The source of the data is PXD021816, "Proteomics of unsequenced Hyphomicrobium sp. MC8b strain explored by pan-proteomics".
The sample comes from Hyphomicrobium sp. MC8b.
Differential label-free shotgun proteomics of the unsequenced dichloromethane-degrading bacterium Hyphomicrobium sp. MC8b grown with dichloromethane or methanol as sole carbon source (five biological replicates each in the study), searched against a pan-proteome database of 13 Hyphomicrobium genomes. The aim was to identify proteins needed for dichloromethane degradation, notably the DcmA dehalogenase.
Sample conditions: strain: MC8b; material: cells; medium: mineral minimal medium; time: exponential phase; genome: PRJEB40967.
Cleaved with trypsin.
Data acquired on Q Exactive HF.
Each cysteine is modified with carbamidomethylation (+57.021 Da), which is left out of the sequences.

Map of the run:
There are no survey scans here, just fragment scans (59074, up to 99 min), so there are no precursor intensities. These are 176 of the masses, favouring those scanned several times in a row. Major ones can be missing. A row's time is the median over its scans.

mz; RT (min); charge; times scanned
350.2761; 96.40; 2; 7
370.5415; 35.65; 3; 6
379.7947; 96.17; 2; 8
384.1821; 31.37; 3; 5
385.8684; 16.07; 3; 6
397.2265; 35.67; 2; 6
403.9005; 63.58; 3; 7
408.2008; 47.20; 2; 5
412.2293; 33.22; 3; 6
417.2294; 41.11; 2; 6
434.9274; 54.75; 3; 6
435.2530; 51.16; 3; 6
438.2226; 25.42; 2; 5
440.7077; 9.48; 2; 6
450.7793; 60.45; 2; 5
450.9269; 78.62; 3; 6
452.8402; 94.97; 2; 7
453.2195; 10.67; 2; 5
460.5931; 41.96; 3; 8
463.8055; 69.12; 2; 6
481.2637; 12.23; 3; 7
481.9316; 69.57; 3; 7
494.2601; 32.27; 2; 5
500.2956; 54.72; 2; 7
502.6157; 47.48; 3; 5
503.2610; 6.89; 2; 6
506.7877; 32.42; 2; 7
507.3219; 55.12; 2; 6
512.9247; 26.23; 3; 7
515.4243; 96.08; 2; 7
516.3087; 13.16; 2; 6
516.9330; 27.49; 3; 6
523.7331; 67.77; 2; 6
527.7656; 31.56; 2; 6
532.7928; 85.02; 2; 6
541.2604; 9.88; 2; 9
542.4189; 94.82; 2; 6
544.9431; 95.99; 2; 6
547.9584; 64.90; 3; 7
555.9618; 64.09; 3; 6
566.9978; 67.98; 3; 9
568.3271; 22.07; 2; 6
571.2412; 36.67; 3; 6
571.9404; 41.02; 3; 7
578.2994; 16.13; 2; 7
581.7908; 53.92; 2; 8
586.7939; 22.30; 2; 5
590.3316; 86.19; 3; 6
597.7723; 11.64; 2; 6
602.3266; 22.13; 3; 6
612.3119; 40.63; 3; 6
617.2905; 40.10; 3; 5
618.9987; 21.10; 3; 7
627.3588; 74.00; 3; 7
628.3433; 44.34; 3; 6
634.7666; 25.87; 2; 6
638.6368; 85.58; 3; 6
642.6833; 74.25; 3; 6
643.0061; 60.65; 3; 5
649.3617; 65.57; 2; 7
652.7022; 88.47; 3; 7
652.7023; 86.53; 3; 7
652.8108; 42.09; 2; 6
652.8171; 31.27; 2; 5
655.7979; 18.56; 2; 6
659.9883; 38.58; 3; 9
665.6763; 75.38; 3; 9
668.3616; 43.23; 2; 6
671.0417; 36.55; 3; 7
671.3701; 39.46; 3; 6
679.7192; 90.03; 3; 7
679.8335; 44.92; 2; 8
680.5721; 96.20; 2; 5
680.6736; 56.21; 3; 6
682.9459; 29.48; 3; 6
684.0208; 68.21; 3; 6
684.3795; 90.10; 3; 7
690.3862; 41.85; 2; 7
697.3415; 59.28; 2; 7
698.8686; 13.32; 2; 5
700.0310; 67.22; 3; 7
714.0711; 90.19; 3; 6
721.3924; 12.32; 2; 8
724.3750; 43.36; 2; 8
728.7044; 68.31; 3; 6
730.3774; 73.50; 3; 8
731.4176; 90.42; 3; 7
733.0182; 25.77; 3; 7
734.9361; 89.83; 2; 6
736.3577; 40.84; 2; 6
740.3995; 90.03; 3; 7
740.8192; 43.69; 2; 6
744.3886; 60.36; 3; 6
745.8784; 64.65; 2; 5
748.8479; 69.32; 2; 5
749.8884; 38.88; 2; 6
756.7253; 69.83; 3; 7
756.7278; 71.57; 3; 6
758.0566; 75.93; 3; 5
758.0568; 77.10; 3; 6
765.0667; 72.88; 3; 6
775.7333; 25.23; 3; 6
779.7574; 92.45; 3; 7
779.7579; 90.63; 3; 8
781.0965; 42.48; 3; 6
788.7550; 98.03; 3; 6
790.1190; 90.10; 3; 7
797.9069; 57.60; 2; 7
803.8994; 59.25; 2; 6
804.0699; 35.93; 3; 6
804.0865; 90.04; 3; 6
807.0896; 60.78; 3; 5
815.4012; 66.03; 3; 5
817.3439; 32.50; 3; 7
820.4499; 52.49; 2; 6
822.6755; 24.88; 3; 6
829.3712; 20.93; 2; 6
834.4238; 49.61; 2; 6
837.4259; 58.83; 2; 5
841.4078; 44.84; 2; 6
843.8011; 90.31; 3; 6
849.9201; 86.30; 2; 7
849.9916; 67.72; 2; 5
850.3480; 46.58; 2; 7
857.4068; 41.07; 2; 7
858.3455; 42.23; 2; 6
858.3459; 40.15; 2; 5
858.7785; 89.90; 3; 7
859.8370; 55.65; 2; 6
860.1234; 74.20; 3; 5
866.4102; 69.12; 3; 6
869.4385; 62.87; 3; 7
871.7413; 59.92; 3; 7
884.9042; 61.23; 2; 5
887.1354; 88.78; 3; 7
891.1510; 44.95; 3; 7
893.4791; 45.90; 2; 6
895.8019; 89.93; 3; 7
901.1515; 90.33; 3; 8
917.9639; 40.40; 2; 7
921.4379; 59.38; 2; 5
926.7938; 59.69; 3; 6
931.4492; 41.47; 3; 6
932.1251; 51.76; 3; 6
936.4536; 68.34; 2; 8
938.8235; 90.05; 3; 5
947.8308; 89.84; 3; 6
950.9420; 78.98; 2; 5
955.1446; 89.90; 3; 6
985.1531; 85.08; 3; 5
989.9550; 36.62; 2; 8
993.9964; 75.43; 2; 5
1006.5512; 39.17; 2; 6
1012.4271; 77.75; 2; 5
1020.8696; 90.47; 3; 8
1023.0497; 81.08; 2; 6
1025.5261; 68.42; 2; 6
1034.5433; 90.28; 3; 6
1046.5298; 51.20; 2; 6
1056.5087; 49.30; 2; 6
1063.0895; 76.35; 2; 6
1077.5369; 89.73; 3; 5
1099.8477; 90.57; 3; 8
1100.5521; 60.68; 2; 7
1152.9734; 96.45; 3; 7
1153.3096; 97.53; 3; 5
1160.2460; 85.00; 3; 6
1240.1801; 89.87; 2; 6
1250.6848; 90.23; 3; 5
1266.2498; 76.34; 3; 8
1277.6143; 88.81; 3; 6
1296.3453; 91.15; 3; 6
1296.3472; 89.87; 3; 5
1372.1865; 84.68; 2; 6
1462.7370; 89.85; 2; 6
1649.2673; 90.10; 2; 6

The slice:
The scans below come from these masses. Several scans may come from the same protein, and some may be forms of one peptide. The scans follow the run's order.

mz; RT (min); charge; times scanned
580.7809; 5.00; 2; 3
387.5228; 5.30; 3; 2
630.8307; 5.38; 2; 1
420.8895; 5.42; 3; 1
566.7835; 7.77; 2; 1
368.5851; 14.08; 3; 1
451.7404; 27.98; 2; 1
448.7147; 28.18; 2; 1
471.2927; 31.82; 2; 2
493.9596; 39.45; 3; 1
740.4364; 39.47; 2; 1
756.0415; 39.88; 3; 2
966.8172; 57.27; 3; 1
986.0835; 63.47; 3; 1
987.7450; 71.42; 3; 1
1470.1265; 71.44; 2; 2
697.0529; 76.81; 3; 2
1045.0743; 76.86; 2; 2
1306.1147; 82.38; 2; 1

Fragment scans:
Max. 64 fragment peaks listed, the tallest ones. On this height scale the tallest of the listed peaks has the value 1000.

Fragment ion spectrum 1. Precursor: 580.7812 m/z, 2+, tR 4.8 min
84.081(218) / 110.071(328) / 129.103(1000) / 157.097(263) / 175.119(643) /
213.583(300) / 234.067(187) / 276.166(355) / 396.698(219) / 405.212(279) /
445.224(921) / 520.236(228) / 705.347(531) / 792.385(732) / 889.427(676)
Proposed sequence: VGDPSGKDETR (high)
Source protein: Tyrosine--tRNA ligase (tyrS, N0B8X8, Hyphomicrobium denitrificans)
Peak annotations: y1 = 175.119, y2 = 276.166, y3 = 405.212, y4 = 520.236, y6 = 705.347, y7 = 792.385, y7(2+) = 396.698, y8 = 889.427, y8(2+) = 445.224, b2 = 157.097, a2 = 129.103, imm. K-NH3 = 84.081

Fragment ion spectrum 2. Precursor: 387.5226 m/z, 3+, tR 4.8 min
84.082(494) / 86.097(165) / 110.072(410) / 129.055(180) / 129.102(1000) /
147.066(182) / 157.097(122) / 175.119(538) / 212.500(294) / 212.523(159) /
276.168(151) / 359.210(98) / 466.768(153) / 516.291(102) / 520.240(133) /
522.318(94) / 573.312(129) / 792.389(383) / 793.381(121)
The same neutral mass as scan 1, in a different charge state and at about the same time. Recurring here: scan 1's b2, y1, y2, y4 and y7.
Proposed sequence: VGDPSGKDETR (high)
Source protein: Tyrosine--tRNA ligase (tyrS, N0B8X8, Hyphomicrobium denitrificans)
Peak annotations: y1 = 175.119, y2 = 276.168, y4 = 520.240, y7 = 792.389, b2 = 157.097, a2 = 129.102, imm. K-NH3 = 84.082

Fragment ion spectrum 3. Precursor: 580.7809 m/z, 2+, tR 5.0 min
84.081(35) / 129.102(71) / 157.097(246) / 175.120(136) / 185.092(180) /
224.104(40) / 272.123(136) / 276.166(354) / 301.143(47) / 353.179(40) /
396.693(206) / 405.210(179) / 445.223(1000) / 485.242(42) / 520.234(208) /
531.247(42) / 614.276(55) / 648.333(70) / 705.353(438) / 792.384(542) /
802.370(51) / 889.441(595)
The same precursor as scan 1 and at about the same time. Shared peaks include scan 1's y2, y3, y4, y6, y7, y7(2+), y8 and y8(2+).
Proposed sequence: VGDPSGKDETR (high)
Source protein: Tyrosine--tRNA ligase (tyrS, N0B8X8, Hyphomicrobium denitrificans)
Peak annotations: y1 = 175.120, y2 = 276.166, y3 = 405.210, y4 = 520.234, y5 = 648.333, y6 = 705.353, y6(2+) = 353.179, y7 = 792.384, y7(2+) = 396.693, y8 = 889.441, y8(2+) = 445.223, y10(2+) = 531.247, b2 = 157.097, b3 = 272.123, a2 = 129.102, int PS = 185.092, int PSGKDE = 614.276, imm. K-NH3 = 84.081

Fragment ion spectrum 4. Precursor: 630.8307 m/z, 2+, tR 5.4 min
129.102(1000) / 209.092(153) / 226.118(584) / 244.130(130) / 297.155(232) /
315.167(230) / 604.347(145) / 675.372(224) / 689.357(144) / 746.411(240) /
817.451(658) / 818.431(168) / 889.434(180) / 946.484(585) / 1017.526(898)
Proposed sequence: DKAEAAAETARK (high)
Source protein: Tyrosine--tRNA ligase (tyrS, N0B8X8, Hyphomicrobium denitrificans)
Peak annotations: y5 = 604.347, y6 = 675.372, y7 = 746.411, y8 = 817.451, y9 = 946.484, y10 = 1017.526, b2 = 244.130, b3 = 315.167, y1-H2O = 129.102, b2-H2O = 226.118, b3-H2O = 297.155

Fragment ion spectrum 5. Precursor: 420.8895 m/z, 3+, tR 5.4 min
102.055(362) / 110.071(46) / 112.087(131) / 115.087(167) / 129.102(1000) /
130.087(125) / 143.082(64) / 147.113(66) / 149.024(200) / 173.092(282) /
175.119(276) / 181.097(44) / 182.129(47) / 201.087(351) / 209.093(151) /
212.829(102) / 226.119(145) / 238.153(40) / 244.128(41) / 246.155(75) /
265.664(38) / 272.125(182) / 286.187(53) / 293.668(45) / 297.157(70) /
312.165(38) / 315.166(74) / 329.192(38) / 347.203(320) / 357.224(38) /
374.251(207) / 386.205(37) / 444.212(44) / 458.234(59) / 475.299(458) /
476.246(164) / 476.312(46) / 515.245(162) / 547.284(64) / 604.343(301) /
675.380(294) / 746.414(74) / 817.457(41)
The same neutral mass as scan 4, at another charge and at about the same time. The peaks in common include scan 4's b2, b3, y5, y6, y7 and y8.
Proposed sequence: DKAEAAAETARK (high)
Source protein: Tyrosine--tRNA ligase (tyrS, N0B8X8, Hyphomicrobium denitrificans)
Peak annotations: y1 = 147.113, y3 = 374.251, y4 = 475.299, y4(2+) = 238.153, y5 = 604.343, y6 = 675.380, y7 = 746.414, y8 = 817.457, b2 = 244.128, b3 = 315.166, b4 = 444.212, b5 = 515.245, y1-H2O = 129.102, y1-NH3 = 130.087, y2-NH3 = 286.187, y3-NH3 = 357.224, y5-H2O(2+) = 293.668, y6-H2O(2+) = 329.192, b2-H2O = 226.119, b3-H2O = 297.157, int AEA = 272.125, int ETAR = 458.234, imm. E = 102.055, imm. R-NH3 = 112.087

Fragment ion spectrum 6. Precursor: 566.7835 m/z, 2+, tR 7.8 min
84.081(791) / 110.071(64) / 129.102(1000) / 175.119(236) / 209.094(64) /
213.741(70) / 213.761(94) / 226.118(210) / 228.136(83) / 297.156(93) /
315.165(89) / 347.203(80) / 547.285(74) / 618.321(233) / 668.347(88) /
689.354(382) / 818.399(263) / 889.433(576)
Against scan 5, the neutral mass is about 128.09 Da lighter. Shared peaks include that scan's b3. Moved by the same mass: scan 5's y4 to 347.203 (y3 here), y6 to 547.285 (y5 here), y7 to 618.321 (y6 here), y8 to 689.354 (y7 here).
Proposed sequence: DKAEAAAETAR (high)
Source protein: Tyrosine--tRNA ligase (tyrS, N0B8X8, Hyphomicrobium denitrificans)
Peak annotations: y1 = 175.119, y3 = 347.203, y5 = 547.285, y6 = 618.321, y7 = 689.354, y8 = 818.399, y9 = 889.433, b3 = 315.165, b2-H2O = 226.118, b3-H2O = 297.156, imm. K-NH3 = 84.081

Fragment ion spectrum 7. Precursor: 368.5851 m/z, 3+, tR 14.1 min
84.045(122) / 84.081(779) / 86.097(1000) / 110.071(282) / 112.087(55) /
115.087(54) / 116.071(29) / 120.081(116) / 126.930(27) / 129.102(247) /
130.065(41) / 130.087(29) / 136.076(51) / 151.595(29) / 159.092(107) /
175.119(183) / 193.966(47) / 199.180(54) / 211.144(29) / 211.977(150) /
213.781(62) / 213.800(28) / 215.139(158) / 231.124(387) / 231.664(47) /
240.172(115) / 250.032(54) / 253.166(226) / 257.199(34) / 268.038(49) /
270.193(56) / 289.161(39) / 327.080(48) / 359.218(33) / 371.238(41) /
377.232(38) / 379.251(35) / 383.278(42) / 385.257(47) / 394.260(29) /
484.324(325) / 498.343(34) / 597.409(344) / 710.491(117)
Proposed sequence: KKHVLLR[Methyl]PV (low)
Source protein: Tyrosine--tRNA ligase (tyrS, N0B8X8, Hyphomicrobium denitrificans), if the peptide is right
Peak annotations: y2 = 215.139, y3 = 385.257, y4 = 498.343, y6 = 710.491, b2 = 257.199, b2(2+) = 129.102, b3 = 394.260, b2-NH3 = 240.172, b3-NH3 = 377.232, imm. K-NH3 = 84.081, imm. L/I = 86.097, imm. H = 110.071

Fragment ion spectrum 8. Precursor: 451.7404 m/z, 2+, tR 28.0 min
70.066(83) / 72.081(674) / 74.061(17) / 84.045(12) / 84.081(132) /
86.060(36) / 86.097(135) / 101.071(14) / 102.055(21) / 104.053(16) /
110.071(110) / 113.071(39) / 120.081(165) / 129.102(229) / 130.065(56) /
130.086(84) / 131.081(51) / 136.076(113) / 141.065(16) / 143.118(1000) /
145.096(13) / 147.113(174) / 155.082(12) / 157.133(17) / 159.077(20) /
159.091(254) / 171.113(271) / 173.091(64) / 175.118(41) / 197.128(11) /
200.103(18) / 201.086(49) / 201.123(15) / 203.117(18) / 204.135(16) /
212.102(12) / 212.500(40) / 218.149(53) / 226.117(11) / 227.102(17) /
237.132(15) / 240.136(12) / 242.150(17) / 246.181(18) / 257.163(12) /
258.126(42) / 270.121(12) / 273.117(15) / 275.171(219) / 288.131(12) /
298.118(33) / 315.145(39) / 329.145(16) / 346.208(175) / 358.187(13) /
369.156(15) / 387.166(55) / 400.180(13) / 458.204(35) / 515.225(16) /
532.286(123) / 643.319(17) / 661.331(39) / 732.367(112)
Proposed sequence: AVAEWAGAK (high)
Source protein: DUF1476 domain-containing protein (HYPDE_33493, N0BCW0, Hyphomicrobium denitrificans)
Peak annotations: y1 = 147.113, y2 = 218.149, y3 = 275.171, y4 = 346.208, y5 = 532.286, y6 = 661.331, y7 = 732.367, b2 = 171.113, b3 = 242.150, y1-H2O = 129.102, y1-NH3 = 130.086, y2-NH3 = 201.123, y3-H2O = 257.163, y6-H2O = 643.319, a2 = 143.118, int AE-CO = 173.091, int AGA = 200.103, int AE = 201.086, int WAG = 315.145, int AEW-H2O = 369.156, int AEW = 387.166, int AEWA = 458.204, imm. V = 72.081, imm. E-H2O = 84.045, imm. K-NH3 = 84.081, imm. E = 102.055, imm. W = 159.091

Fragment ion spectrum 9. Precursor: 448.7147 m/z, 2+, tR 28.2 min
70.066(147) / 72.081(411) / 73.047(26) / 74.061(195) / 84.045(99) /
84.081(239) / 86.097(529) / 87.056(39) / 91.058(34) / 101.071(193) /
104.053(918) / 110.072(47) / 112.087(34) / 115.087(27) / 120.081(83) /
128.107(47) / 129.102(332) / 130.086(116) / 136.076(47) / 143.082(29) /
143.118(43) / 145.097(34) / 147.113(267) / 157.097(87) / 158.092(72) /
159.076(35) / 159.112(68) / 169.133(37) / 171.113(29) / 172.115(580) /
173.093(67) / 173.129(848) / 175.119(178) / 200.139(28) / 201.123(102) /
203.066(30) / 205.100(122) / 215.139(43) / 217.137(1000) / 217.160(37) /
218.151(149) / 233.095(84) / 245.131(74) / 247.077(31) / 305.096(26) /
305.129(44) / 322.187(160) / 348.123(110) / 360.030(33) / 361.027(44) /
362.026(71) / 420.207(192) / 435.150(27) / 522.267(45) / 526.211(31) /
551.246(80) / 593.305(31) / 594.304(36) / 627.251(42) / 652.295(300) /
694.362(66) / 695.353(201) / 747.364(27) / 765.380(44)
Proposed sequence: MLTMDSAK (high)
Source protein: Tyrosine--tRNA ligase (tyrS, N0B8X8, Hyphomicrobium denitrificans)
Peak annotations: y1 = 147.113, y2 = 218.151, y4 = 420.207, y5 = 551.246, y6 = 652.295, y7 = 765.380, b2 = 245.131, y1-H2O = 129.102, y1-NH3 = 130.086, y2-H2O = 200.139, y2-NH3 = 201.123, y7-H2O = 747.364, a2 = 217.137, int SA = 159.076, int DS = 203.066, int TM-CO = 205.100, int LT = 215.139, int TM = 233.095, int TMD = 348.123, int TMDS = 435.150, imm. T = 74.061, imm. K-NH3 = 84.081, imm. L/I = 86.097, imm. M = 104.053

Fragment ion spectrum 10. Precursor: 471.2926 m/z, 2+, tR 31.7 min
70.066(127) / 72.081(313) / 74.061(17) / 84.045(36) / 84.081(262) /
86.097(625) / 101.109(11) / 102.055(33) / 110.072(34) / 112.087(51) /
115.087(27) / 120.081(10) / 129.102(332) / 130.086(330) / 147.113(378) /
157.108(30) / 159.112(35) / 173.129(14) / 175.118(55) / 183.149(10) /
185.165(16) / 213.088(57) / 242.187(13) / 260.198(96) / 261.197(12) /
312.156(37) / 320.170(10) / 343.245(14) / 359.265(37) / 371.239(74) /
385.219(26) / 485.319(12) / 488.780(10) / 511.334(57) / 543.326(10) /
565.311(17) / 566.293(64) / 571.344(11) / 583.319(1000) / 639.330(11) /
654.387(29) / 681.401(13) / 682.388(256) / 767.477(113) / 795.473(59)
Proposed sequence: RTLPDVLK (high)
Source protein: Vitamin B12 transporter (SAMN04488557_1411, A0A1I7N613, Hyphomicrobium facile)
Peak annotations: y1 = 147.113, y2 = 260.198, y3 = 359.265, y5 = 571.344, b3 = 371.239, b5 = 583.319, b6 = 682.388, b7 = 795.473, y1-H2O = 129.102, y1-NH3 = 130.086, y2-H2O = 242.187, b5-H2O = 565.311, b5-NH3 = 566.293, a3 = 343.245, a7 = 767.477, int PD = 213.088, int PDV = 312.156, imm. P = 70.066, imm. V = 72.081, imm. T = 74.061, imm. K-NH3 = 84.081, imm. L/I = 86.097, imm. K = 101.109, imm. R-NH3 = 112.087

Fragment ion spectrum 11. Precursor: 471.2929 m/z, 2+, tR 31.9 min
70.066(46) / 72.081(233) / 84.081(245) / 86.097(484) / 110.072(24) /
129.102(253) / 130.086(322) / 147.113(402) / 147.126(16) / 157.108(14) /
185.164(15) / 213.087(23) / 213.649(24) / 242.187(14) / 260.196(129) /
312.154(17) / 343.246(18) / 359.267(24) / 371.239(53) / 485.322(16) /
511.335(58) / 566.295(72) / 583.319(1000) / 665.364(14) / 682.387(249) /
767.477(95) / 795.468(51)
The same precursor as scan 10 and at about the same time. Recurring here: scan 10's b3, b5, b6, b7, y1, y2 and y3.
Proposed sequence: RTLPDVLK (high)
Source protein: Vitamin B12 transporter (SAMN04488557_1411, A0A1I7N613, Hyphomicrobium facile)
Peak annotations: y1 = 147.113, y2 = 260.196, y3 = 359.267, b3 = 371.239, b5 = 583.319, b6 = 682.387, b7 = 795.468, y1-H2O = 129.102, y1-NH3 = 130.086, y2-H2O = 242.187, b5-NH3 = 566.295, b6-NH3 = 665.364, a3 = 343.246, a7 = 767.477, int PD = 213.087, int PDV = 312.154, imm. P = 70.066, imm. V = 72.081, imm. K-NH3 = 84.081, imm. L/I = 86.097

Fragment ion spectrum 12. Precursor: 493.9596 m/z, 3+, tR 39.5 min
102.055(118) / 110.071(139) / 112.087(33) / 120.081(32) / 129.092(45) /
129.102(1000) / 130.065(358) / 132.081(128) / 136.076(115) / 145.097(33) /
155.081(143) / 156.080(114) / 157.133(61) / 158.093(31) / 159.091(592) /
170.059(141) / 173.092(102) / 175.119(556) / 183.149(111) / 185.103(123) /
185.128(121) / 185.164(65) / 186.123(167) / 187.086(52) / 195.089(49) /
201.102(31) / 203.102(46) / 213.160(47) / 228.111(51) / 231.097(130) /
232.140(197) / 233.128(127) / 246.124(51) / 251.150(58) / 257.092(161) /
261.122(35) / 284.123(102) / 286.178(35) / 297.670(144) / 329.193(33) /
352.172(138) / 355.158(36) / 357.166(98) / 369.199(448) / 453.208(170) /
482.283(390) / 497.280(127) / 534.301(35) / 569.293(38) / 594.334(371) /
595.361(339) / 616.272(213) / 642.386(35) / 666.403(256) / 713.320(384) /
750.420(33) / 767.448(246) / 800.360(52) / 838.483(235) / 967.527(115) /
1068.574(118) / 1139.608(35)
Proposed sequence: KVLATEATALLHGR (high)
Source protein: a variant or close relative of Tyrosine--tRNA ligase (tyrS, N0B8X8, Hyphomicrobium denitrificans)
Peak annotations: y1 = 175.119, y2 = 232.140, y3 = 369.199, y3(2+) = 185.103, y4 = 482.283, y5 = 595.361, y6 = 666.403, y7 = 767.448, y8 = 838.483, y9 = 967.527, y10 = 1068.574, y11 = 1139.608, b6 = 642.386, y1-NH3 = 158.093, y3-NH3 = 352.172, y4-NH3(2+) = 233.128, y7-NH3 = 750.420, int LAT = 286.178, imm. E = 102.055, imm. H = 110.071, imm. R-NH3 = 112.087

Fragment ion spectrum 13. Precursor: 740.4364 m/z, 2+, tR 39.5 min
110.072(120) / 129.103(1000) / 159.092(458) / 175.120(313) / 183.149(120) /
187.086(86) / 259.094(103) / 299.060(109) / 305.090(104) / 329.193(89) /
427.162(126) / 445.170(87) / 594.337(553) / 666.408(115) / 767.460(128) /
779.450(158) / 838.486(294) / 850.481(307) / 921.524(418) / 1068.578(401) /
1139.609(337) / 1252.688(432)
Same neutral mass as scan 12, at another charge and at about the same time. Recurring here: scan 12's y1, y6, y7, y8, y10 and y11.
Proposed sequence: KVLATEATALLHGR (high)
Source protein: a variant or close relative of Tyrosine--tRNA ligase (tyrS, N0B8X8, Hyphomicrobium denitrificans)
Peak annotations: y1 = 175.120, y6 = 666.408, y7 = 767.460, y8 = 838.486, y10 = 1068.578, y11 = 1139.609, y12 = 1252.688, imm. H = 110.072
Probable co-eluting peptide: EEWLAAGKPPAPGR, charge 2, m/z 739.89; its peaks: b2 = 259.094, y3 = 329.193, b3 = 445.170, y6 = 594.337, y8 = 779.450, y10 = 921.524

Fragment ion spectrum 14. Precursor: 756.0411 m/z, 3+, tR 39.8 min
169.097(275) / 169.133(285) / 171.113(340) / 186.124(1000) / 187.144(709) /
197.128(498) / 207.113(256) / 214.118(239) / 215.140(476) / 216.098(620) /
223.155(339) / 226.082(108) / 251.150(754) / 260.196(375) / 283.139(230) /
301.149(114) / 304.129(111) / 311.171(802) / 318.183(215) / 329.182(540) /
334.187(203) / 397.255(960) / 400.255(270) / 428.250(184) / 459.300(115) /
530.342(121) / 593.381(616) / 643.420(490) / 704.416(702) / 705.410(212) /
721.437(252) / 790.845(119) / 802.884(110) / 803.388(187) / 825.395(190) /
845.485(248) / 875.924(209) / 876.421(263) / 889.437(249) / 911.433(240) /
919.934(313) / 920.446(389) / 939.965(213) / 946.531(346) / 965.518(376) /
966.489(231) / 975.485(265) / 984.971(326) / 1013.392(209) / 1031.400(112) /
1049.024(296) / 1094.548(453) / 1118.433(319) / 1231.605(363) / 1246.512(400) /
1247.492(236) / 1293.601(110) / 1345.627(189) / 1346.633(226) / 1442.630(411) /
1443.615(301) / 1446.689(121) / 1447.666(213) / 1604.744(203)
Proposed sequence: LTNVSFSATNHEEDQPVHLK (high)
Source protein: Electron transfer flavoprotein-ubiquinone oxidoreductase (SAMN04488557_2849, A0A1I7NQA5, Hyphomicrobium facile)
Peak annotations: y2 = 260.196, y3 = 397.255, y5 = 593.381, y6 = 721.437, y8 = 965.518, y9 = 1094.548, y10 = 1231.605, y11 = 1345.627, y12 = 1446.689, y14 = 1604.744, y14(2+) = 802.884, y15(2+) = 876.421, y16(2+) = 919.934, b2 = 215.140, b3 = 329.182, b4 = 428.250, y6-NH3 = 704.416, y16-NH3(2+) = 911.433, b2-H2O = 197.128, b3-H2O = 311.171, b8-NH3 = 803.388, a2 = 187.144, a4 = 400.255, int NV-CO = 186.124, int NV = 214.118, int TN = 216.098, int HL-CO = 223.155, int HL = 251.150, int NVS-H2O = 283.139, int NVS = 301.149, int PVH = 334.187, y11 isotope = 1346.633

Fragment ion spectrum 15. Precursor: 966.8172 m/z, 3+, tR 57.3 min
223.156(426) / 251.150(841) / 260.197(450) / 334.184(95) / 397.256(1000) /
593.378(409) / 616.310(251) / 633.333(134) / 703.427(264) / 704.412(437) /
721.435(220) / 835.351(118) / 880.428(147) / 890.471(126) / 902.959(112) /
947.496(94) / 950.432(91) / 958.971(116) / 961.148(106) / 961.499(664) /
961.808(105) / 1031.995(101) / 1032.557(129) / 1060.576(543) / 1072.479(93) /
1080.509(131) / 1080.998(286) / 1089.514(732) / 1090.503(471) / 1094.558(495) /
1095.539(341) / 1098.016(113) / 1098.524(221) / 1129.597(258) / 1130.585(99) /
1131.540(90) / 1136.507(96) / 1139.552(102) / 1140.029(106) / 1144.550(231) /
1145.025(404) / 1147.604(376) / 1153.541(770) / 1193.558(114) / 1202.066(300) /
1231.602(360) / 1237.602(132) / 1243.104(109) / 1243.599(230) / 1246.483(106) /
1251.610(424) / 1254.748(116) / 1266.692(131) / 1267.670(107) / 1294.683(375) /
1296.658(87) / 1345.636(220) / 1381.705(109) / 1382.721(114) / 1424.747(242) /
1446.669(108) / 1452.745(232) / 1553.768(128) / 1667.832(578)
Relative to scan 14, the neutral mass is about 632.33 Da heavier. The peaks in common include that scan's y2, y3, y5, y6, y9, y10, y11 and y12. Shifted by that mass: scan 14's b3 to 961.499 (b8 here), b4 to 1060.576 (b9 here).
Proposed sequence: LTFDRLTNVSFSATNHEEDQPVHLK (high)
Source protein: Electron transfer flavoprotein-ubiquinone oxidoreductase (SAMN04488557_2849, A0A1I7NQA5, Hyphomicrobium facile)
Peak annotations: y2 = 260.197, y3 = 397.256, y5 = 593.378, y6 = 721.435, y9 = 1094.558, y10 = 1231.602, y10(2+) = 616.310, y11 = 1345.636, y12 = 1446.669, b5 = 633.333, b8 = 961.499, b9 = 1060.576, b10 = 1147.604, b11 = 1294.683, b12 = 1381.705, b13 = 1452.745, b14 = 1553.768, b15 = 1667.832, b16(2+) = 902.959, b18(2+) = 1031.995, b19(2+) = 1089.514, b20(2+) = 1153.541, b21(2+) = 1202.066, b22(2+) = 1251.610, y6-NH3 = 704.412, y8-H2O = 947.496, b10-H2O = 1129.597, b10-NH3 = 1130.585, b17-NH3(2+) = 958.971, b19-H2O(2+) = 1080.509, b19-NH3(2+) = 1080.998, b20-H2O(2+) = 1144.550, b20-NH3(2+) = 1145.025, b21-NH3(2+) = 1193.558, b22-NH3(2+) = 1243.104, a11 = 1266.692, a13 = 1424.747, parent-NH3(3+) = 961.148, int HL-CO = 223.156, int HL = 251.150, b22-NH3(2+) isotope = 1243.599

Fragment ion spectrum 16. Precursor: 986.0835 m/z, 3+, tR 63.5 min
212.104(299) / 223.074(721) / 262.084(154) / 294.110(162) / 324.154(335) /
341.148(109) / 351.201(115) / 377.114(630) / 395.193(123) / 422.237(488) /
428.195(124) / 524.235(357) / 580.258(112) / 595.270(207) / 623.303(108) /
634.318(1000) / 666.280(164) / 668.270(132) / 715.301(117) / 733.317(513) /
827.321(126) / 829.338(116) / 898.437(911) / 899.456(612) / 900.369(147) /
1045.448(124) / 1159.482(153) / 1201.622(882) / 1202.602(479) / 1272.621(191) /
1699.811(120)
Proposed sequence: TCDIKDPSQNINWTCPEGGGGPNYAGM[Oxidation] picked at isotope +1 (fairly high)
Source protein: Electron transfer flavoprotein-ubiquinone oxidoreductase (SAMN04488557_2849, A0A1I7NQA5, Hyphomicrobium facile)
Peak annotations: y2 = 223.074, y3 = 294.110, y6 = 668.270, b2 = 262.084, b3 = 377.114, b6 = 733.317, b9 = 1045.448, b10 = 1159.482, b10(2+) = 580.258, b6-H2O = 715.301, b8-NH3 = 900.369, int GGP = 212.104, int PEGG = 341.148

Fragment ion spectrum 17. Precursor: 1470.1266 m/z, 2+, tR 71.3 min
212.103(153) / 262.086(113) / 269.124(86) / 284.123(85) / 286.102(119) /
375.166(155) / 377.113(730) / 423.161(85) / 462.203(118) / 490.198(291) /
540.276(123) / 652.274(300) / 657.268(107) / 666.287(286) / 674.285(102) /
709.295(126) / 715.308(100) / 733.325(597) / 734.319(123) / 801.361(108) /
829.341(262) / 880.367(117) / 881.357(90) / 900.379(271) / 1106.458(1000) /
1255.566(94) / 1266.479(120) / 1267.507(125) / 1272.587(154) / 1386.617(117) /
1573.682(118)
Proposed sequence: TCDIKDPSQNINWTCPEGGGGPNYAGM (fairly high)
Source protein: Electron transfer flavoprotein-ubiquinone oxidoreductase (SAMN04488557_2849, A0A1I7NQA5, Hyphomicrobium facile)
Peak annotations: y6 = 652.274, y7 = 709.295, y10 = 880.367, y12 = 1106.458, y13 = 1266.479, b2 = 262.086, b3 = 377.113, b4 = 490.198, b6 = 733.325, b11 = 1272.587, b12 = 1386.617, b6-H2O = 715.308, b8-NH3 = 900.379, b11-NH3 = 1255.566, a4 = 462.203, int PN = 212.103, int GPN = 269.124, int PEG = 284.123, int PNY = 375.166, int PSQNI = 540.276

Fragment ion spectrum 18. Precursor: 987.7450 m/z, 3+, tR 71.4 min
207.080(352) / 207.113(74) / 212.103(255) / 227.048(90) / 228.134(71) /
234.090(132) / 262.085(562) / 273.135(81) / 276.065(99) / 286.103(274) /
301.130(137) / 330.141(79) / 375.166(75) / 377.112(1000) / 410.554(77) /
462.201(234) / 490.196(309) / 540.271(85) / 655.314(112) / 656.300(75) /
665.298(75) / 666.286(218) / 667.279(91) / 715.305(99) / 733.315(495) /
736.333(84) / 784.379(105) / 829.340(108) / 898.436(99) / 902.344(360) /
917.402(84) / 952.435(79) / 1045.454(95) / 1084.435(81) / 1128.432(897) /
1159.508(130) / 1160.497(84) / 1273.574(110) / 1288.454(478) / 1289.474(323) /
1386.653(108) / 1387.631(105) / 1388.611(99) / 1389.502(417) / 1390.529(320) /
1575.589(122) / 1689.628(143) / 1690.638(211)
Against scan 17, this peptide measures about 21.97 Da heavier. Recurring here: scan 17's b2, b3, b4 and b6. Moved by the same mass: that scan's y12 to 1128.432, y13 to 1288.454.
Proposed sequence: TCDIKDPSQNINWTCPEGGGGPNYAGM plus a sodium ion in place of a proton (+21.982 Da), site not determined (fairly high)
Source protein: Electron transfer flavoprotein-ubiquinone oxidoreductase (SAMN04488557_2849, A0A1I7NQA5, Hyphomicrobium facile)
Peak annotations: y2 = 207.080, y12 = 1128.432, y13 = 1288.454, y14 = 1389.502, y15 = 1575.589, y16 = 1689.628, b2 = 262.085, b3 = 377.112, b4 = 490.196, b6 = 733.315, b8 = 917.402, b9 = 1045.454, b10 = 1159.508, b6-H2O = 715.305, a2 = 234.090, a4 = 462.201, int PN = 212.103, int NI = 228.134, int NW-CO = 273.135, int CD = 276.065, int NW = 301.130, int SQN = 330.141, int PNY = 375.166, int PSQNI = 540.271, y16 isotope = 1690.638

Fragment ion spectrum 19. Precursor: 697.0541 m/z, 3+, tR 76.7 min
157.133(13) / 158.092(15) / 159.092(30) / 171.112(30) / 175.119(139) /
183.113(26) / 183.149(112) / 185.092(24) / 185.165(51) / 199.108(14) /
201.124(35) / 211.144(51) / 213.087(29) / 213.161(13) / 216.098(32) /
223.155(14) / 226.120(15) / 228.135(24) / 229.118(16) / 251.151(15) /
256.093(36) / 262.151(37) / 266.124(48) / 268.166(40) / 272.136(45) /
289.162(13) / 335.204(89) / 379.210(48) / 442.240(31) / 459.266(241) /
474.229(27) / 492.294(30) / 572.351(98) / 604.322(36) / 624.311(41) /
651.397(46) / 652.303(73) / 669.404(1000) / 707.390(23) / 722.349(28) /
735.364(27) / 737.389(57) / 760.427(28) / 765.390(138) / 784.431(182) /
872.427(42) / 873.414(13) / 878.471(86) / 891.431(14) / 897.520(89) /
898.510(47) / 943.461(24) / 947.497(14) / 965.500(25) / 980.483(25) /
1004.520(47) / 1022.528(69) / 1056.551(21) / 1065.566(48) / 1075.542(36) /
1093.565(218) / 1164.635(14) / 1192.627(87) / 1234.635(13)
Proposed sequence: GSE[Methyl]VGAHILSGAVIDPIGINR (very low); GSE[Methyl]VGAHILSGAVIDPIGLNR (very low)
I/L variants: identical fragment masses.
Source protein: Electron transfer flavoprotein-ubiquinone oxidoreductase (SAMN04488557_2849, A0A1I7NQA5, Hyphomicrobium facile), if the peptide is right
Peak annotations (best match): y1 = 175.119, y2 = 289.162, y4 = 459.266, y5 = 572.351, y6 = 669.404, y6(2+) = 335.204, y7 = 784.431, y8 = 897.520, b7 = 652.303, b8 = 765.390, b9 = 878.471, b10 = 965.500, b11 = 1022.528, b12 = 1093.565, b13 = 1192.627, y1-NH3 = 158.092, y2-NH3 = 272.136, y4-NH3 = 442.240, b10-H2O = 947.497, b11-H2O = 1004.520, b12-H2O = 1075.542, a7 = 624.311, a8 = 737.389, a12 = 1065.566, a13 = 1164.635, int AV = 171.112, int LS-H2O = 183.113, int PI-CO = 183.149, int DP-CO = 185.092, int VI-CO = 185.165, int LS = 201.124, int PI = 211.144, int DP = 213.087, int VI = 213.161, int SGA = 216.098, int HI-CO = 223.155, int IN = 228.135, int ID = 229.118, int HI = 251.151, int GAH = 266.124, int PIG = 268.166, int GAHI = 379.210

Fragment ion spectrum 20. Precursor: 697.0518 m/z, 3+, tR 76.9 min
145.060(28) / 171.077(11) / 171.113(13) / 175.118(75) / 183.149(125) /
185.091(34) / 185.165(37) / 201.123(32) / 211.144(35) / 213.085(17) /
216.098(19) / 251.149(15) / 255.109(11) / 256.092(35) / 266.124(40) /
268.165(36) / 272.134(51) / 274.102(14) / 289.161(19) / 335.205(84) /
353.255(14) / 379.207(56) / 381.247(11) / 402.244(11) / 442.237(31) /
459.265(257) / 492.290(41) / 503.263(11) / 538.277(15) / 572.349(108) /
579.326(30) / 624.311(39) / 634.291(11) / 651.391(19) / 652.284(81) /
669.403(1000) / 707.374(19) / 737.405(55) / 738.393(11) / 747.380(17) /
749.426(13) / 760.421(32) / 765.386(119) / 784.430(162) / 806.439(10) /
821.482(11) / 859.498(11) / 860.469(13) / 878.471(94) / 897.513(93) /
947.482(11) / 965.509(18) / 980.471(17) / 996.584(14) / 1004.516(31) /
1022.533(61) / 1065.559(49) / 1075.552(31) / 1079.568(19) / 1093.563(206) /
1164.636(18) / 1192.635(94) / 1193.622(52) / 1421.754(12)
Proposed sequence: unassigned

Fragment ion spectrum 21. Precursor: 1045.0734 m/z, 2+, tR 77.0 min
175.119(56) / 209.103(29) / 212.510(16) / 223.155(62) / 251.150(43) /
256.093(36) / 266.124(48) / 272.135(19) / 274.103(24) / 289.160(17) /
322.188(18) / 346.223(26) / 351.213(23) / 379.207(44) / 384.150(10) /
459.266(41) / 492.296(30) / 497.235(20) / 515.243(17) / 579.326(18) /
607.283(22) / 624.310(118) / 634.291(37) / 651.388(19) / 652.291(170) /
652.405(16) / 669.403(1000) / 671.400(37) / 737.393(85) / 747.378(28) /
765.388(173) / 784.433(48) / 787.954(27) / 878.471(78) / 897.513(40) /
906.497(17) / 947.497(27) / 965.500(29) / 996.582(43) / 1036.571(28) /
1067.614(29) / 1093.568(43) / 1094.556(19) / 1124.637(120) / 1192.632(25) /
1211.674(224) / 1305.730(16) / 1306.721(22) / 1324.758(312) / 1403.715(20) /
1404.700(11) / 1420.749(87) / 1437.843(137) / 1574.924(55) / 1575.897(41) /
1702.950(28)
Proposed sequence: no reliable match

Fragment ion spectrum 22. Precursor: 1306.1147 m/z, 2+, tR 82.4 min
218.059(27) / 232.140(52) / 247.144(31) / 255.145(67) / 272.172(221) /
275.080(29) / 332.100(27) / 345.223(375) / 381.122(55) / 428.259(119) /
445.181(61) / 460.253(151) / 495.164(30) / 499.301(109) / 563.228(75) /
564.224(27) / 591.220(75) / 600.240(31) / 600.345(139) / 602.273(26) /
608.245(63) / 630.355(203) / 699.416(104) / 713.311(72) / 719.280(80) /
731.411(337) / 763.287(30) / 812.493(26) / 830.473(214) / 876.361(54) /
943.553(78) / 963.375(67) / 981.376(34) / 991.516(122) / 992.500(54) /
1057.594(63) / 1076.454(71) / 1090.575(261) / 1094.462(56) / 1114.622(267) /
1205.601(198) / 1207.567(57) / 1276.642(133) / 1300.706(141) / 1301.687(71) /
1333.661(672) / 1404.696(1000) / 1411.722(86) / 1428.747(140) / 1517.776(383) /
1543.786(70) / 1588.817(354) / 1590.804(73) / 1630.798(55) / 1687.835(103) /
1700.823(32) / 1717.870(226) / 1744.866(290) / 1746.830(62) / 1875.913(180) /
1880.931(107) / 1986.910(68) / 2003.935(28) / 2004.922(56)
Proposed sequence: YGCNLQMGGSDQWGNIVTGIDLGR (fairly high)
Source protein: Tyrosine--tRNA ligase (tyrS, N0B8X8, Hyphomicrobium denitrificans)
Peak annotations: y2 = 232.140, y3 = 345.223, y4 = 460.253, y6 = 630.355, y7 = 731.411, y8 = 830.473, y9 = 943.553, y10 = 1057.594, y11 = 1114.622, y12 = 1300.706, y13 = 1428.747, y14 = 1543.786, y15 = 1630.798, y16 = 1687.835, y17 = 1744.866, y18 = 1875.913, y19 = 2003.935, b3 = 381.122, b4 = 495.164, b5 = 608.245, b9 = 981.376, y13-NH3 = 1411.722, y19-NH3 = 1986.910, b5-NH3 = 591.220, b6-NH3 = 719.280, b9-H2O = 963.375, int GCN = 332.100, y19 isotope = 2004.922

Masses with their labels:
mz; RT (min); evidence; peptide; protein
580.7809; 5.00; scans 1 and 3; VGDPSGKDETR; tyrS
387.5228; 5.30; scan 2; VGDPSGKDETR; tyrS
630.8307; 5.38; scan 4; DKAEAAAETARK; tyrS
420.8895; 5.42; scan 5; DKAEAAAETARK; tyrS
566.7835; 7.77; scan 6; DKAEAAAETAR; tyrS
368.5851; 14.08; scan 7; KKHVLLR[Methyl]PV (uncertain); tyrS, if the peptide is right
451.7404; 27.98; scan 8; AVAEWAGAK; DUF1476 domain-containing protein (N0BCW0)
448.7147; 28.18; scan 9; MLTMDSAK; tyrS
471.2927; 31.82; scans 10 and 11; RTLPDVLK; Vitamin B12 transporter (A0A1I7N613)
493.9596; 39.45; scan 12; KVLATEATALLHGR; a variant or close relative of tyrS
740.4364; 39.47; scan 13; KVLATEATALLHGR; a variant or close relative of tyrS
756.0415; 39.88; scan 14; LTNVSFSATNHEEDQPVHLK; Electron transfer flavoprotein-ubiquinone oxidoreductase (A0A1I7NQA5)
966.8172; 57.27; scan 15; LTFDRLTNVSFSATNHEEDQPVHLK; Electron transfer flavoprotein-ubiquinone oxidoreductase (A0A1I7NQA5)
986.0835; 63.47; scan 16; TCDIKDPSQNINWTCPEGGGGPNYAGM[Oxidation] picked at isotope +1; Electron transfer flavoprotein-ubiquinone oxidoreductase (A0A1I7NQA5)
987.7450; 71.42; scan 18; TCDIKDPSQNINWTCPEGGGGPNYAGM + a sodium ion in place of a proton (+21.982 Da) (site open); Electron transfer flavoprotein-ubiquinone oxidoreductase (A0A1I7NQA5)
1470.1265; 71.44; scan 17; TCDIKDPSQNINWTCPEGGGGPNYAGM; Electron transfer flavoprotein-ubiquinone oxidoreductase (A0A1I7NQA5)
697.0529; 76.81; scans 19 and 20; GSE[Methyl]VGAHILSGAVIDPIGINR (only a guess); Electron transfer flavoprotein-ubiquinone oxidoreductase (A0A1I7NQA5), if the peptide is right
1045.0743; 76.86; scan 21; unassigned; -
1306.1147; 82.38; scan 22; YGCNLQMGGSDQWGNIVTGIDLGR; tyrS

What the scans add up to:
- Scans 1, 2, 3, 4, 5, 6, 9, 12, 13 and 22: 6 peptides of Tyrosine--tRNA ligase (tyrS, N0B8X8, Hyphomicrobium denitrificans) or of its close relatives. Scan 7 may belong here too.
- Scans 14, 15, 16, 17 and 18: 3 peptides of Electron transfer flavoprotein-ubiquinone oxidoreductase (SAMN04488557_2849, A0A1I7NQA5, Hyphomicrobium facile). These scans cover residues 458-482 and 534-560 of its 560 residues. Scan 19 may belong here too.